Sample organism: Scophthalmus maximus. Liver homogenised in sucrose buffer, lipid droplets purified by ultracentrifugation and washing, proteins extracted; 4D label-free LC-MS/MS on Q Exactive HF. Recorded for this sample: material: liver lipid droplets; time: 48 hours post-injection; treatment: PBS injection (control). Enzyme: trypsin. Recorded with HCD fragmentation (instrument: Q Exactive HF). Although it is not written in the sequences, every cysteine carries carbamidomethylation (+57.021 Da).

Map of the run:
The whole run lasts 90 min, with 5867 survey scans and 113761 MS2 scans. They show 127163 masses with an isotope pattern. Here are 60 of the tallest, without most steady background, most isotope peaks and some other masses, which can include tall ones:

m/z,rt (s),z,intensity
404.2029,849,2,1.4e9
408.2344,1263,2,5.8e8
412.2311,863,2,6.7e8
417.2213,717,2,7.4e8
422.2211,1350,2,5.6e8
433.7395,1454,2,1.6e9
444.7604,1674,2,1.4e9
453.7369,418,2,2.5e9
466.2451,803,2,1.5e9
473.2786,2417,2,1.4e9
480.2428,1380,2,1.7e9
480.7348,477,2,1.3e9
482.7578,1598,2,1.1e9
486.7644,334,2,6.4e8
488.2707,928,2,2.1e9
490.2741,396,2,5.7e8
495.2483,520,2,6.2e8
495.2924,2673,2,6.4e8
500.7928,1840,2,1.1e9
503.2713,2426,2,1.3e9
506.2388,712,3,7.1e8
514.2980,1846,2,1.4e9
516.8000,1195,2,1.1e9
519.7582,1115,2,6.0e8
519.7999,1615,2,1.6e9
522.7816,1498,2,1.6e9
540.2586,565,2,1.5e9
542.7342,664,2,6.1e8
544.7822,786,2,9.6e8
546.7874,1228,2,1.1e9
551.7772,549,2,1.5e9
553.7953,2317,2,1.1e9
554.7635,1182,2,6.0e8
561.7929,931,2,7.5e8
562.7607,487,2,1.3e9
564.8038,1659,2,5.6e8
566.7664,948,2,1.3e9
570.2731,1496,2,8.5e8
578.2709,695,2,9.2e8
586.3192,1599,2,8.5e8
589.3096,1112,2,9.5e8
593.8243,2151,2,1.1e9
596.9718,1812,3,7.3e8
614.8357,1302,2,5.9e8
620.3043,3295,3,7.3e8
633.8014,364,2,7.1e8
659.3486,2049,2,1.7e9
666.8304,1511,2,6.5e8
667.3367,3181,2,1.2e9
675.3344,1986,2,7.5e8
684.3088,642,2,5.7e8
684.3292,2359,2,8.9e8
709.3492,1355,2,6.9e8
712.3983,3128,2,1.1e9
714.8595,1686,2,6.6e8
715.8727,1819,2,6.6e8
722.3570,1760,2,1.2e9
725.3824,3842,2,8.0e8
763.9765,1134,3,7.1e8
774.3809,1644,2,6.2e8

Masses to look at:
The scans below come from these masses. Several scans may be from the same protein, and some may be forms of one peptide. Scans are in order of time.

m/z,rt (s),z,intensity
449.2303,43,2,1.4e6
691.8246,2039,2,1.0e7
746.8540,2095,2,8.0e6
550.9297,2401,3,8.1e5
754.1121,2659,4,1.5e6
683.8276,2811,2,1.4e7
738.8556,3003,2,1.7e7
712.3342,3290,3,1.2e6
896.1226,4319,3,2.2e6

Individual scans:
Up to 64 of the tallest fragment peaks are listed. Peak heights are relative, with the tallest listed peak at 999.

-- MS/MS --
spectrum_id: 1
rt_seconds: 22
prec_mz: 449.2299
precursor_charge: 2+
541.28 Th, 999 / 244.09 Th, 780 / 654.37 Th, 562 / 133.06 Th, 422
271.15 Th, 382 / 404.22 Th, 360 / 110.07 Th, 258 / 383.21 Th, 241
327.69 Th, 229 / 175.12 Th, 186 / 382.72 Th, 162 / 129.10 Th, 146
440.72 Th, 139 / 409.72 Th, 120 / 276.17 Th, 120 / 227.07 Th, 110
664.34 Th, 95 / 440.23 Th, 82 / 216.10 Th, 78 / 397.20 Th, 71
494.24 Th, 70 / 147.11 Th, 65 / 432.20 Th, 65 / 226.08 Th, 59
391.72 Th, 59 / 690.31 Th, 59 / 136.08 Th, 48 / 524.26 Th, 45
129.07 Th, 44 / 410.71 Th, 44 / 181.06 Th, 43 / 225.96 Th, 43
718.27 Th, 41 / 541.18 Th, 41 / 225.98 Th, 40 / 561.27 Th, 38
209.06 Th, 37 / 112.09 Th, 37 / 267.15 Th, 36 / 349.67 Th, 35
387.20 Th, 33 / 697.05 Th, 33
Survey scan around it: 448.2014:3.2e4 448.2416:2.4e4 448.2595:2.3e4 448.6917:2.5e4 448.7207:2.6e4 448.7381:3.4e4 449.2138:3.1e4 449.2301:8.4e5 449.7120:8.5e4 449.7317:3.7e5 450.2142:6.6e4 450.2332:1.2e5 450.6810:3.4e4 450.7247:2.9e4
Candidates: {"DQIHQTR": "firm, 99%"}
Assigned peaks: y4 = 541.28, b2 = 244.09, y5 = 654.37, y4^2 = 271.15, y3 = 404.22, H immonium = 110.07, y6-NH3^2 = 383.21, y5^2 = 327.69, y1 = 175.12, y6-H2O^2 = 382.72, precursor-NH3^2 = 440.72, y2 = 276.17, b2-NH3 = 227.07, precursor-H2O^2 = 440.23, a2 = 216.10, b4 = 494.24, b2-H2O = 226.08, y6^2 = 391.72, y4-NH3 = 524.26, R-NH3 immonium = 112.09, y3-NH3 = 387.20

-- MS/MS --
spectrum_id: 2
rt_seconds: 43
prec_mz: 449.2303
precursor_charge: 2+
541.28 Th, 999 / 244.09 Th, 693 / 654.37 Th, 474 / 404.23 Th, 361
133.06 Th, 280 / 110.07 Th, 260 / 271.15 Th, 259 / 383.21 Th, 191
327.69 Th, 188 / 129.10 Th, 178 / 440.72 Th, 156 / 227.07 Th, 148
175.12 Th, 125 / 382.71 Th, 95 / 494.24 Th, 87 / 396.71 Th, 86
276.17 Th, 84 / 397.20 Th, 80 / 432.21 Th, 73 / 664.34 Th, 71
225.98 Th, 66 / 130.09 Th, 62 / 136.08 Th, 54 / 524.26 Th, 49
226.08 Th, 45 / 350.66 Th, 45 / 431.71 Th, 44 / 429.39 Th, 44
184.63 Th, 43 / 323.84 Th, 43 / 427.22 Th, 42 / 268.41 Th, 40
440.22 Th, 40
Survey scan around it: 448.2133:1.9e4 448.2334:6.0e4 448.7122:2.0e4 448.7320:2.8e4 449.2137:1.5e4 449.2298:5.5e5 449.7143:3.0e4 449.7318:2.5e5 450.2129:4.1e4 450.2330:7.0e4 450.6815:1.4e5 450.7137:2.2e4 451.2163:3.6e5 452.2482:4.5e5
The same precursor as scan 1 and at about the same time. Recurring here: scan 1's b4, y1, y2, y3, y4, y4^2, y5 and y5^2.
Candidates: {"DQIHQTR": "firm, 99%"}
Assigned peaks: y4 = 541.28, b2 = 244.09, y5 = 654.37, y3 = 404.23, H immonium = 110.07, y4^2 = 271.15, y6-NH3^2 = 383.21, y5^2 = 327.69, precursor-NH3^2 = 440.72, b2-NH3 = 227.07, y1 = 175.12, y6-H2O^2 = 382.71, b4 = 494.24, y2 = 276.17, y4-NH3 = 524.26, b2-H2O = 226.08, precursor-H2O^2 = 440.22

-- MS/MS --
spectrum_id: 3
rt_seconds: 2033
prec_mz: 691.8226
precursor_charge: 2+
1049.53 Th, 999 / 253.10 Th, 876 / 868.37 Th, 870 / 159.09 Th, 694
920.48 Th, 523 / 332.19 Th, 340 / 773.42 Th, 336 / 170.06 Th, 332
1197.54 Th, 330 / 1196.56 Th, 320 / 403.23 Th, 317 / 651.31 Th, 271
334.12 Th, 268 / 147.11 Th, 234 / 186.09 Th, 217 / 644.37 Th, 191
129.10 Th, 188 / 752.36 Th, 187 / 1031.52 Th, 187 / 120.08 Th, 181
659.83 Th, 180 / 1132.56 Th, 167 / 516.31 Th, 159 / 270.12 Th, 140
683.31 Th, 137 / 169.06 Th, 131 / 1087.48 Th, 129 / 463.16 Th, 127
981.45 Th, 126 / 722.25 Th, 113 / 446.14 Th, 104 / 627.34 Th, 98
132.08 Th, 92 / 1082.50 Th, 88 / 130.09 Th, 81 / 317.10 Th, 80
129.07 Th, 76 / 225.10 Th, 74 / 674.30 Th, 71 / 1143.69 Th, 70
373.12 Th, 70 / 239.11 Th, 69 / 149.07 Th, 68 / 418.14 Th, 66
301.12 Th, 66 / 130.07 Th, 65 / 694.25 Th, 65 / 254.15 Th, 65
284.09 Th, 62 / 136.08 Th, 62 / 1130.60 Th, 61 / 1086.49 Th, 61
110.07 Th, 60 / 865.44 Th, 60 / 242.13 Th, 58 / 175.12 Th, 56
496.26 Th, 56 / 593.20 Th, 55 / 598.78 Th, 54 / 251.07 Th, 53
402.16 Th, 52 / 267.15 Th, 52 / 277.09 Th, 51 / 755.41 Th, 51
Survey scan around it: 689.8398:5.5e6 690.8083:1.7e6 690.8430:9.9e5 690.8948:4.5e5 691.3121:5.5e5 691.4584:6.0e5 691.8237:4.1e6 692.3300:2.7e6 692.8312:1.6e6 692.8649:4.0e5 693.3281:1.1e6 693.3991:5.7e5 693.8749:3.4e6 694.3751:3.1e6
Candidates: {"WM(ox)EFEQLAGQK": "firm, 99%"}
Assigned peaks: y9 = 1049.53, W immonium = 159.09, y8 = 920.48, y3 = 332.19, y7 = 773.42, y10 = 1196.56, y4 = 403.23, b2 = 334.12, y1 = 147.11, y6 = 644.37, y1-H2O = 129.10, y9-H2O = 1031.52, F immonium = 120.08, precursor-CH4SO^2 = 659.83, y10-CH4SO = 1132.56, y5 = 516.31, b2-CH4SO = 270.12, precursor-NH3^2 = 683.31, b3 = 463.16, y6-NH3 = 627.34, y1-NH3 = 130.09, internal-AG = 129.07, y10^2 = 598.78, internal-M(ox)E = 277.09, y7-H2O = 755.41
Likely interfering peptide: GQDTLPCDWYK/2 at m/z 691.81, with b2 = 186.09, b3 = 301.12, b4 = 402.16, y3 = 496.26, y6 = 868.37, y7 = 981.45, y8 = 1082.50

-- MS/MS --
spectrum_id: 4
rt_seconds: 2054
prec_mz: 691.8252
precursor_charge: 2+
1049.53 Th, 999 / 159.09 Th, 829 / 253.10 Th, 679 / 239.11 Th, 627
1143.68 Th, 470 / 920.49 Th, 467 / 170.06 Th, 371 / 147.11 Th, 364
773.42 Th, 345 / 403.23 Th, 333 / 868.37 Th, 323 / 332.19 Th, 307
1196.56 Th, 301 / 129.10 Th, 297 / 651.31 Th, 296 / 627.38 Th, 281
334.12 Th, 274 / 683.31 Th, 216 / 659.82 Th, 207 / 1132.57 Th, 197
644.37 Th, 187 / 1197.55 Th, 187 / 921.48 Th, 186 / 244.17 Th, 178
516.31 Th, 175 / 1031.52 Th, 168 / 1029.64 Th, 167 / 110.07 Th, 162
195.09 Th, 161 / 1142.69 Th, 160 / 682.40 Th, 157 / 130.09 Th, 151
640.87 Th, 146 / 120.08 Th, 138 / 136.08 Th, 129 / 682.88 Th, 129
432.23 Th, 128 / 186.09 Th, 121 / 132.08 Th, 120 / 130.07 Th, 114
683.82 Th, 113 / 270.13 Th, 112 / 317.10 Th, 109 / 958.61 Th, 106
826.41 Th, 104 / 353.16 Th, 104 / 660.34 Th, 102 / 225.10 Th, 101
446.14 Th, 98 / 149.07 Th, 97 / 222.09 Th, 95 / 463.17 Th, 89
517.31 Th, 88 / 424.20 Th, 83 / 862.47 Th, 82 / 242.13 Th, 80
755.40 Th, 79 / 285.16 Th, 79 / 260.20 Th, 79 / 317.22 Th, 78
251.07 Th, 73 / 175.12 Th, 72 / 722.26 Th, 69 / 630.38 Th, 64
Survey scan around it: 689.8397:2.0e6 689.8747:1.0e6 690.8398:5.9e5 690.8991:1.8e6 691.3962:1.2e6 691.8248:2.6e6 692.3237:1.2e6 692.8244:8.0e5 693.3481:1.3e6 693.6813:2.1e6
The same precursor as scan 3 and at about the same time. Shared peaks include scan 3's y3, y4, y5, y6, y7, y8, y9 and y10.
Candidates: {"WM(ox)EFEQLAGQK": "firm, 99%"}
Assigned peaks: y9 = 1049.53, W immonium = 159.09, y8 = 920.49, y1 = 147.11, y7 = 773.42, y4 = 403.23, y3 = 332.19, y10 = 1196.56, y1-H2O = 129.10, b2 = 334.12, precursor-NH3^2 = 683.31, precursor-CH4SO^2 = 659.82, y10-CH4SO = 1132.57, y6 = 644.37, y5 = 516.31, y9-H2O = 1031.52, y1-NH3 = 130.09, F immonium = 120.08, internal-GQ = 186.09, b2-CH4SO = 270.13, b3 = 463.17, y7-H2O = 755.40

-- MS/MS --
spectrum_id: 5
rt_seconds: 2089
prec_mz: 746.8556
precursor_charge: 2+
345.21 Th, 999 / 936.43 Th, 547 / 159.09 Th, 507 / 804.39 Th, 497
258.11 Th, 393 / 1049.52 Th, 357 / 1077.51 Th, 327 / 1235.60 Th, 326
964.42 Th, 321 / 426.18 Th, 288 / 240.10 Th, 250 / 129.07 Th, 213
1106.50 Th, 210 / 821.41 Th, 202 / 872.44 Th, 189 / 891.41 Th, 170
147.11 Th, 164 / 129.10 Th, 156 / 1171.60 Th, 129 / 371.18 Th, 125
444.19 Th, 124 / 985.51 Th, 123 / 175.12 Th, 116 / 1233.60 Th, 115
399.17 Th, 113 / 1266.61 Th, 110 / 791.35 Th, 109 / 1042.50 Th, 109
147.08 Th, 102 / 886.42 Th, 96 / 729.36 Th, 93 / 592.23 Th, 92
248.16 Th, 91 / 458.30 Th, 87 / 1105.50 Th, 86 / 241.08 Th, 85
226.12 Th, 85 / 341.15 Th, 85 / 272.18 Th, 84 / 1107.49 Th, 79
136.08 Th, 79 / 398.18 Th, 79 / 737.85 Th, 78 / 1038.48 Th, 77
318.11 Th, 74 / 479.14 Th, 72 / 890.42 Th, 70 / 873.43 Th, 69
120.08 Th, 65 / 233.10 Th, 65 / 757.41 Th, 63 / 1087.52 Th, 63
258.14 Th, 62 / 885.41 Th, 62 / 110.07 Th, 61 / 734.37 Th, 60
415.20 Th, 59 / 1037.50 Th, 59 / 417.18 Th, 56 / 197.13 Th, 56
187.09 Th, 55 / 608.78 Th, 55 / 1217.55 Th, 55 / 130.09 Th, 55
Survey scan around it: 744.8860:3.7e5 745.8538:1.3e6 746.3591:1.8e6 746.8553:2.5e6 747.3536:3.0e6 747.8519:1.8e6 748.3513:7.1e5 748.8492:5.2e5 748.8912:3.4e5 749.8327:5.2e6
Candidates: {"EQWLDSM(ox)EIPTK": "firm, 99%"}
Assigned peaks: y3 = 345.21, y8 = 936.43, W immonium = 159.09, b2 = 258.11, y9 = 1049.52, y10 = 1235.60, b3-H2O = 426.18, b2-H2O = 240.10, y7 = 821.41, y8-CH4SO = 872.44, y1 = 147.11, y1-H2O = 129.10, y10-CH4SO = 1171.60, b3 = 444.19, y2 = 248.16, y4 = 458.30, b2-NH3 = 241.08, precursor-H2O^2 = 737.85, internal-DSM(ox)E = 479.14, y7-CH4SO = 757.41, y6 = 734.37, internal-WLD = 415.20, y1-NH3 = 130.09
Likely interfering peptide: EMGVLCPTGCELK/2 at m/z 747.34, with b3 = 318.11, b4 = 417.18, y7 = 804.39, y8 = 964.42, y9 = 1077.51, y11 = 1233.60

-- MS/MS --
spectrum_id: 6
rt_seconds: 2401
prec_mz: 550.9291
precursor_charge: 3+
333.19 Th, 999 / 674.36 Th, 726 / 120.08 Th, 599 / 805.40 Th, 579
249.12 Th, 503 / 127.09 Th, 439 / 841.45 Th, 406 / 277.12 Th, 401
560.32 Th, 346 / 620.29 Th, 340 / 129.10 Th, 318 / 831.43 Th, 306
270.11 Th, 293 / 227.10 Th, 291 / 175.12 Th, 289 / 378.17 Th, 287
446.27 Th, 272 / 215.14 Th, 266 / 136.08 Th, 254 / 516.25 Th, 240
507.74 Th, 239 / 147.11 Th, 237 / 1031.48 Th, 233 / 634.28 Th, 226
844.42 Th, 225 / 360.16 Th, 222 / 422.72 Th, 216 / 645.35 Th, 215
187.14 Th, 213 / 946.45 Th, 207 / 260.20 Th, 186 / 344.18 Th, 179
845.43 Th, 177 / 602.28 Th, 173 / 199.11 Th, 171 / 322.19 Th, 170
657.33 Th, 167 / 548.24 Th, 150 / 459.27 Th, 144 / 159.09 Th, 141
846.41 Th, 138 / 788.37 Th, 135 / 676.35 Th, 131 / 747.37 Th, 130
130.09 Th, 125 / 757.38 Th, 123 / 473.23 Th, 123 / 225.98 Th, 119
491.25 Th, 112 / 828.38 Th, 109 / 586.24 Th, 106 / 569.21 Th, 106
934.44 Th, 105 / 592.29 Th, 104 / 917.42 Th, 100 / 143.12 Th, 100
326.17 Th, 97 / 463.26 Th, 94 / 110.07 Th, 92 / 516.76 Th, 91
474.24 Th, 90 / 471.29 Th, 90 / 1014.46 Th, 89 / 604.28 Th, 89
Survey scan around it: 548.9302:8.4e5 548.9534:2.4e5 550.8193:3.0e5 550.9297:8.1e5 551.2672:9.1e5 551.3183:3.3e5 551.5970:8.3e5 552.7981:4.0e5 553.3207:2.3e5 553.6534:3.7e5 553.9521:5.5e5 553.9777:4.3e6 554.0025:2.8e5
Candidates: {"FETLEPEMNNLGTR": "firm, 99%"}
Assigned peaks: y3 = 333.19, y6 = 674.36, F immonium = 120.08, y7 = 805.40, a2 = 249.12, b2 = 277.12, y5 = 560.32, b5 = 620.29, internal-EP = 227.10, y1 = 175.12, b3 = 378.17, y4 = 446.27, internal-TL = 215.14, y9^2 = 516.25, y9-NH3^2 = 507.74, y9 = 1031.48, b3-H2O = 360.16, internal-TL-CO = 187.14, internal-ETL = 344.18, b5-H2O = 602.28, internal-EP-CO = 199.11, y6-NH3 = 657.33, y7-NH3 = 788.37, internal-ETLE = 473.23, b4 = 491.25, b7-H2O = 828.38, y8 = 934.44, y8-NH3 = 917.42, internal-ETL-H2O = 326.17, a4 = 463.26, y9-NH3 = 1014.46

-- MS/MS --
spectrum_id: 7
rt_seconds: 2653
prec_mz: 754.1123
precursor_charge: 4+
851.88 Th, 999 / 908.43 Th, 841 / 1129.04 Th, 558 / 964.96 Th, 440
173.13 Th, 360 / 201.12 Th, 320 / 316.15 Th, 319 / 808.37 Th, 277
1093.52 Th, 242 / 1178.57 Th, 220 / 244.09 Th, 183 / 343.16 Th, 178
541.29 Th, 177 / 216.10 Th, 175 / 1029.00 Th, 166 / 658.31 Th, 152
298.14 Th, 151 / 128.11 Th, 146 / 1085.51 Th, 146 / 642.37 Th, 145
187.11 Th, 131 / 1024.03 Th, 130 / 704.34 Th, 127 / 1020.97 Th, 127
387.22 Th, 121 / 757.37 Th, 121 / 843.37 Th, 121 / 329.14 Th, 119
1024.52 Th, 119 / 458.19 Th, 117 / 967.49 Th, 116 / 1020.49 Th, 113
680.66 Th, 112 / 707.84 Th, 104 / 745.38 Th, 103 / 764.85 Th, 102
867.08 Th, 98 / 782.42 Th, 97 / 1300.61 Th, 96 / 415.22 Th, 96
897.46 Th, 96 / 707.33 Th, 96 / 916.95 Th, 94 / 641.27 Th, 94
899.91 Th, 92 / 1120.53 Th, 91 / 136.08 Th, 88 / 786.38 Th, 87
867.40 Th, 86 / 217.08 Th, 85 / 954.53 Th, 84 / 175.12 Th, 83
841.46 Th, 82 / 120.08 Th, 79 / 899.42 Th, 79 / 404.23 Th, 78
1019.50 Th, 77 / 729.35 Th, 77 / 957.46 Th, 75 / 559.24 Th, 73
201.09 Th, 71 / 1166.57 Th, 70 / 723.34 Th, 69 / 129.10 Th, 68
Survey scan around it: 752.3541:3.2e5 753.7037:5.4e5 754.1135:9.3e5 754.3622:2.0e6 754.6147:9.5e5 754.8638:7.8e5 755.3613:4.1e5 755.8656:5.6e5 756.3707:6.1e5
Relative to scan 2, the neutral mass is about 2115.97 Da heavier. The peaks in common include scan 2's y1, y3 and y4.
Candidates: {"VTDVNEVAEQLLSSDNCNKDQIHQTR": "firm, 99%"}
Assigned peaks: y14^2 = 851.88, y15^2 = 908.43, y19^2 = 1129.04, y16^2 = 964.96, a2 = 173.13, b2 = 201.12, b3 = 316.15, y13^2 = 808.37, y18^2 = 1093.52, y20^2 = 1178.57, internal-NE = 244.09, internal-VNE = 343.16, y4 = 541.29, internal-NE-CO = 216.10, y17^2 = 1029.00, b6 = 658.31, b3-H2O = 298.14, b10 = 1085.51, a4 = 387.22, b7 = 757.37, y14-NH3^2 = 843.37, internal-DVN = 329.14, internal-DVNE = 458.19, y17-NH3^2 = 1020.49, y11^2+i = 707.84, y12^2 = 764.85, y22^3 = 867.08, y6 = 782.42, b4 = 415.22, y7 = 897.46, y11^2 = 707.33, b6-NH3 = 641.27, y15-NH3^2 = 899.91, y19-NH3^2 = 1120.53, internal-TD = 217.08, y1 = 175.12, y15-H2O^2 = 899.42, y3 = 404.23, y18^3 = 729.35, b9 = 957.46, internal-AE = 201.09

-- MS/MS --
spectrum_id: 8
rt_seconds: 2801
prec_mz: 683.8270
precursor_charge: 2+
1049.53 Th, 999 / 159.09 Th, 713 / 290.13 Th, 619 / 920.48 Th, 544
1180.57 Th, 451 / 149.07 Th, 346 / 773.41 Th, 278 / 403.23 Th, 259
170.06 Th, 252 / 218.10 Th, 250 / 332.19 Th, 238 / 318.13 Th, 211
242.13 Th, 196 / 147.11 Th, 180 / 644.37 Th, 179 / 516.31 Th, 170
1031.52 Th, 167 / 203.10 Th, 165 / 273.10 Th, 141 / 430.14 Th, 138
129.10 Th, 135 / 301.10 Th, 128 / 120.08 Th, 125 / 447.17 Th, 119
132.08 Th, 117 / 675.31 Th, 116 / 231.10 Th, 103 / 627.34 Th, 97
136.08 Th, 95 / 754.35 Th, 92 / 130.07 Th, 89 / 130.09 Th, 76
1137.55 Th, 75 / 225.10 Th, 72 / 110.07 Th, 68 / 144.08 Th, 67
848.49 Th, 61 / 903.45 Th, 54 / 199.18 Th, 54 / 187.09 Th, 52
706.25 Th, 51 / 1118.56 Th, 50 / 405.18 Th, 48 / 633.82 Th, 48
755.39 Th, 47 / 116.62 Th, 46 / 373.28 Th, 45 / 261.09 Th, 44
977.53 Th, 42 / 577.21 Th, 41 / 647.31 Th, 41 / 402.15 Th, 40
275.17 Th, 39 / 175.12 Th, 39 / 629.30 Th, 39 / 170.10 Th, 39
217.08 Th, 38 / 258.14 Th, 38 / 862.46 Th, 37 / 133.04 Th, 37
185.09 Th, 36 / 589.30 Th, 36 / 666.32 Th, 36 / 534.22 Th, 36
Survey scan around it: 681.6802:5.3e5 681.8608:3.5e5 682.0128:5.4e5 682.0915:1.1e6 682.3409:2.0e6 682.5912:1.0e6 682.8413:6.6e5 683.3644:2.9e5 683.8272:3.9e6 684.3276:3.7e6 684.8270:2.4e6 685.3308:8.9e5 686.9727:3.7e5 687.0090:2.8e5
Relative to scan 3, this peptide measures about 15.99 Da lighter. The peaks in common include scan 3's y1, y3, y4, y5, y6, y7, y8 and y9. Shifted by that mass: scan 3's b2 to 318.13, b3 to 447.17, y10 to 1180.57.
Candidates: {"WMEFEQLAGQK": "firm, 99%"}
Assigned peaks: y9 = 1049.53, W immonium = 159.09, a2 = 290.13, y8 = 920.48, y10 = 1180.57, y7 = 773.41, y4 = 403.23, y3 = 332.19, b2 = 318.13, y1 = 147.11, y6 = 644.37, y5 = 516.31, y9-H2O = 1031.52, y1-H2O = 129.10, F immonium = 120.08, b3 = 447.17, precursor-NH3^2 = 675.31, y6-NH3 = 627.34, y1-NH3 = 130.09, y8-NH3 = 903.45, internal-FEQ = 405.18, internal-ME = 261.09, y2 = 275.17, y2-NH3 = 258.14, internal-EFEQ = 534.22

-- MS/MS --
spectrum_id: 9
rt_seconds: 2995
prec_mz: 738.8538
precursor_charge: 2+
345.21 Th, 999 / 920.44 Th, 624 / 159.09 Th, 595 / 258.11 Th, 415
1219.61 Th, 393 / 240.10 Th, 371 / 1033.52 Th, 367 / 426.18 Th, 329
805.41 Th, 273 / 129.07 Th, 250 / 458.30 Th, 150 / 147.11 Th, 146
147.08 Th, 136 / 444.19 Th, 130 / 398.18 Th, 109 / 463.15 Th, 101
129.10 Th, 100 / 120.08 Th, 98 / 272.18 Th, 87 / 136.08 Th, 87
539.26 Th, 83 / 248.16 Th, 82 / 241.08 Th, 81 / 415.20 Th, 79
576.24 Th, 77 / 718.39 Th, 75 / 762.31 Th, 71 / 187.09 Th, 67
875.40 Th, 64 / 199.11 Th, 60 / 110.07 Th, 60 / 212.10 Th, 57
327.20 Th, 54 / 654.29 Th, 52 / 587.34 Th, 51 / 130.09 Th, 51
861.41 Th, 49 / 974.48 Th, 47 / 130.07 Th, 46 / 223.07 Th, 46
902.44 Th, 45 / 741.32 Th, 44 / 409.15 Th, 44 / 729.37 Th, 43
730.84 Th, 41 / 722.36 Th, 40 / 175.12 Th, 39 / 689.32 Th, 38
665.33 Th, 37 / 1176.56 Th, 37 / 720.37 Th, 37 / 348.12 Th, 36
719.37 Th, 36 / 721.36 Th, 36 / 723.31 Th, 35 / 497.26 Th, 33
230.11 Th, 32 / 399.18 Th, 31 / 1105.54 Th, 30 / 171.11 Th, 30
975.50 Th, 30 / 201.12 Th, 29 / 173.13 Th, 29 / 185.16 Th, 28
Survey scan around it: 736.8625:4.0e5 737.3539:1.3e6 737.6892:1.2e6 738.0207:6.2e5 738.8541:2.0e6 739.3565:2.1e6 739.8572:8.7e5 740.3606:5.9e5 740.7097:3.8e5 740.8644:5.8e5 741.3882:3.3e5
Compared with scan 5, the neutral mass is about 16.00 Da lighter. The peaks in common include that scan's b2, b3, y1, y2, y3 and y4. Shifted by that mass: scan 5's y6 to 718.39, y7 to 805.41, y8 to 920.44, y9 to 1033.52, y10 to 1219.61.
Candidates: {"EQWLDSMEIPTK": "firm, 99%"}
Assigned peaks: y3 = 345.21, y8 = 920.44, W immonium = 159.09, b2 = 258.11, y10 = 1219.61, b2-H2O = 240.10, y9 = 1033.52, b3-H2O = 426.18, y7 = 805.41, y4 = 458.30, y1 = 147.11, b3 = 444.19, internal-DSME = 463.15, y1-H2O = 129.10, b4-H2O = 539.26, y2 = 248.16, b2-NH3 = 241.08, internal-WLD = 415.20, y6 = 718.39, internal-PT = 199.11, y3-H2O = 327.20, b5-H2O = 654.29, y5 = 587.34, y1-NH3 = 130.09, y8-H2O = 902.44, b6-H2O = 741.32, y11-H2O^2 = 665.33, internal-SME = 348.12, a2 = 230.11, internal-PT-CO = 171.11

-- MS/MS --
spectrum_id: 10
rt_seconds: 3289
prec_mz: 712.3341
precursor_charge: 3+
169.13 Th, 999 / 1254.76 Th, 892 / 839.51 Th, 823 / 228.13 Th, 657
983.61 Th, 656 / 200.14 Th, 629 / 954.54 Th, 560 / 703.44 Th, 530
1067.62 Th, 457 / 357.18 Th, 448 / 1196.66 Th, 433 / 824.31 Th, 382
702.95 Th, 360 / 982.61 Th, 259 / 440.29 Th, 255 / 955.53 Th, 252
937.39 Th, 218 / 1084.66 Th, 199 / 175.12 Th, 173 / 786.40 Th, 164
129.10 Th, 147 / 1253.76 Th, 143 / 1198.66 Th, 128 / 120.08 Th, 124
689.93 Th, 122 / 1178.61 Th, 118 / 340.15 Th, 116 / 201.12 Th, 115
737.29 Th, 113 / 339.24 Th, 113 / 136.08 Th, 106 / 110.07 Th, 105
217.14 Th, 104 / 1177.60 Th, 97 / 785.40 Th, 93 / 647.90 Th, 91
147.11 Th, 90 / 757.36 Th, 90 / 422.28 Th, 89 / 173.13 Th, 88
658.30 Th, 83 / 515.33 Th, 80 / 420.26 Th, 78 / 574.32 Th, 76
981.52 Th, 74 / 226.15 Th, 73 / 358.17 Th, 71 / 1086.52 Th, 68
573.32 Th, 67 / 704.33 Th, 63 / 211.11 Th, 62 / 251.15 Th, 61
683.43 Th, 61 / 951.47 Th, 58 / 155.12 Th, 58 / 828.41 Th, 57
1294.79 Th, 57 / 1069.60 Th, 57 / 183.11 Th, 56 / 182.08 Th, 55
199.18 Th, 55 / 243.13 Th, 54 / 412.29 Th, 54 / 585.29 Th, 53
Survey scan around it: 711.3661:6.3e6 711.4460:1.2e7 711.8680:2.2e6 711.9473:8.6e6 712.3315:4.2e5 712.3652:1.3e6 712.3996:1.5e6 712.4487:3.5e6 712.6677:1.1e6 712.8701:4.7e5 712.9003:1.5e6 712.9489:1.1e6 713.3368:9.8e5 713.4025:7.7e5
Compared with scan 7, this peptide measures about 878.44 Da lighter. Recurring here: scan 7's b2, b6 and b7.
Candidates: {"VTDVNEVAEQLLSSDNCNK": "good, 90%"}
Assigned peaks: y7 = 824.31, y8 = 937.39, y1-H2O = 129.10, b2 = 201.12, y6 = 737.29, y1 = 147.11, b7 = 757.36, a2 = 173.13, b6 = 658.30, b8 = 828.41, b2-H2O = 183.11

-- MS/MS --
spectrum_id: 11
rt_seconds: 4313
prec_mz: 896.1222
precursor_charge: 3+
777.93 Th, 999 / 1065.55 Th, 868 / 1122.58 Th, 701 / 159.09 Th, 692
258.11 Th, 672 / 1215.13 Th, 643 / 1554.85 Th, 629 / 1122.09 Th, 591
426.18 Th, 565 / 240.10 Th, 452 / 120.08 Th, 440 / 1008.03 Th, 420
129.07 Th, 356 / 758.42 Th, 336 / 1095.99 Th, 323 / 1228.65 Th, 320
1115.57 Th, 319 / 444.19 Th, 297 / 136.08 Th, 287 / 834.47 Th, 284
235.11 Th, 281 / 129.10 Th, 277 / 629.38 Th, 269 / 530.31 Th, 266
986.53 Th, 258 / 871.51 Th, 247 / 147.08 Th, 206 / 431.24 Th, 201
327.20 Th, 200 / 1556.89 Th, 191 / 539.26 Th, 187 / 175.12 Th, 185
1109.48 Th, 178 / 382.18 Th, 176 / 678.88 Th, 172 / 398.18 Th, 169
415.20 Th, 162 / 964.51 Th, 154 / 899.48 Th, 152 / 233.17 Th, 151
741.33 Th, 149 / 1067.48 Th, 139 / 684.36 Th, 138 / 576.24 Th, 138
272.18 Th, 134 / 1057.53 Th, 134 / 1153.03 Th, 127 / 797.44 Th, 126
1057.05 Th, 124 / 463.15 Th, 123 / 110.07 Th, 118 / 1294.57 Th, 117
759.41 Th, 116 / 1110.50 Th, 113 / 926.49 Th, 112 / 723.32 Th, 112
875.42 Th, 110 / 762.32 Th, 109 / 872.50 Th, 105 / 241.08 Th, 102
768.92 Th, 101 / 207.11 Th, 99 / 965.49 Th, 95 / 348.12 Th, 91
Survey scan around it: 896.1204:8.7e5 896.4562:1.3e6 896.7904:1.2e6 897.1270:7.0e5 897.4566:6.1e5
Against scan 9, the neutral mass is about 1209.65 Da heavier. The peaks in common include scan 9's b2 and b3. Shifted by that mass: scan 9's y3 to 1554.85 (y13 here).
Candidates: {"EQWLDSMEIPTKLEDLEVVQQR": "firm, 99%"}
Assigned peaks: y13^2 = 777.93, y18^2 = 1065.55, W immonium = 159.09, b2 = 258.11, y20^2 = 1215.13, y13 = 1554.85, y19^2 = 1122.09, b3-H2O = 426.18, b2-H2O = 240.10, y17^2 = 1008.03, y6 = 758.42, y10 = 1228.65, y9 = 1115.57, b3 = 444.19, y14^2 = 834.47, y5 = 629.38, y4 = 530.31, y8 = 986.53, y7 = 871.51, y3 = 431.24, internal-PTK = 327.20, b4-H2O = 539.26, y1 = 175.12, y11^2 = 678.88, y16^2 = 964.51, b6-H2O = 741.33, internal-PTKLED = 684.36, y18-NH3^2 = 1057.05, internal-DSME = 463.15, b2-NH3 = 241.08, y13-H2O^2 = 768.92, internal-SME = 348.12

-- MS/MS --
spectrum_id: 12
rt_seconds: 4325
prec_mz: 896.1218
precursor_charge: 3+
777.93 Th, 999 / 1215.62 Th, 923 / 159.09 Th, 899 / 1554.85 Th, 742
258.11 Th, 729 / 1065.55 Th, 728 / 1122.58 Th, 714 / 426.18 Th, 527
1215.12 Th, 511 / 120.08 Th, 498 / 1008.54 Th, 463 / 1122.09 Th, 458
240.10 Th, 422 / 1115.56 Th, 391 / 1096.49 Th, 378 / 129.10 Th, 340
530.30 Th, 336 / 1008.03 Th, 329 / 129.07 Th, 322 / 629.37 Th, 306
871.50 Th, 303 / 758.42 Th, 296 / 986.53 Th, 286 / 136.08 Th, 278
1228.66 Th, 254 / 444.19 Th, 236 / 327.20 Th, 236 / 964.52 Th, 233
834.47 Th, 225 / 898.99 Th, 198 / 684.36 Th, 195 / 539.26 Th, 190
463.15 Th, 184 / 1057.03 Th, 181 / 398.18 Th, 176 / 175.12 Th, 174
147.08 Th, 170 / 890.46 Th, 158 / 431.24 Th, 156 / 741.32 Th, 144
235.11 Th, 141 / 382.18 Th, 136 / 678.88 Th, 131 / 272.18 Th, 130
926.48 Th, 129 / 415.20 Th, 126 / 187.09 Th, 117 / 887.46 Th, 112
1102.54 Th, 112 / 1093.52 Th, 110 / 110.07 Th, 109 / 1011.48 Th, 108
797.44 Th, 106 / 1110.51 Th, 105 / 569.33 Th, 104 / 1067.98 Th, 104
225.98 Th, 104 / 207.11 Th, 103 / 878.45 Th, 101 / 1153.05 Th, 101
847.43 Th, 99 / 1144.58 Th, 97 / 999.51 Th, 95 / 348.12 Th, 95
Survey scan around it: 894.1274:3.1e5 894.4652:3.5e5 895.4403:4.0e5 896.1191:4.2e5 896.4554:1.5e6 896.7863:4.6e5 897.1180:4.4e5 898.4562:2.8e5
The same precursor as scan 11 and at about the same time. The peaks in common include that scan's y13, y13^2, y14^2, y16^2, y17^2, y18^2, y19^2 and y20^2.
Candidates: {"EQWLDSMEIPTKLEDLEVVQQR": "firm, 99%"}
Assigned peaks: y13^2 = 777.93, y20^2+i = 1215.62, W immonium = 159.09, y13 = 1554.85, b2 = 258.11, y18^2 = 1065.55, y19^2+i = 1122.58, b3-H2O = 426.18, y20^2 = 1215.12, y17^2+i = 1008.54, y19^2 = 1122.09, b2-H2O = 240.10, y9 = 1115.56, y4 = 530.30, y17^2 = 1008.03, y5 = 629.37, y7 = 871.50, y6 = 758.42, y8 = 986.53, y10 = 1228.66, b3 = 444.19, internal-PTK = 327.20, y16^2 = 964.52, y14^2 = 834.47, y15^2 = 898.99, internal-PTKLED = 684.36, b4-H2O = 539.26, internal-DSME = 463.15, y18-NH3^2 = 1057.03, y1 = 175.12, precursor-NH3^3 = 890.46, y3 = 431.24, b6-H2O = 741.32, y11^2 = 678.88, internal-WLD = 415.20, internal-PTKLE = 569.33, y17-NH3^2 = 999.51, internal-SME = 348.12

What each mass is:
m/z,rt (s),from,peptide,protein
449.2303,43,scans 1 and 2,DQIHQTR,Spectrin beta chain (A0A6A4T577)
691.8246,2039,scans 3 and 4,WM(ox)EFEQLAGQK,Spectrin beta chain (A0A6A4T577)
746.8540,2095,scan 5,EQWLDSM(ox)EIPTK,Spectrin beta chain (A0A6A4T577)
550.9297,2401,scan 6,FETLEPEMNNLGTR,Spectrin beta chain (A0A6A4T577)
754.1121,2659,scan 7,VTDVNEVAEQLLSSDNCNKDQIHQTR,Spectrin beta chain (A0A6A4T577)
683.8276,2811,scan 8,WMEFEQLAGQK,Spectrin beta chain (A0A6A4T577)
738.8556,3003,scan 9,EQWLDSMEIPTK,Spectrin beta chain (A0A6A4T577)
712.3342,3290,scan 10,VTDVNEVAEQLLSSDNCNK,Spectrin beta chain (A0A6A4T577)
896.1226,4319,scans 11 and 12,EQWLDSMEIPTKLEDLEVVQQR,Spectrin beta chain (A0A6A4T577)

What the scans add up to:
- Scans 1, 2, 3, 4, 5, 6, 7, 8, 9, 10, 11 and 12: 7 peptides of Spectrin beta chain (F2P81_008765, A0A6A4T577). These scans cover residues 930-991 and 998-1008 of its 2411 residues.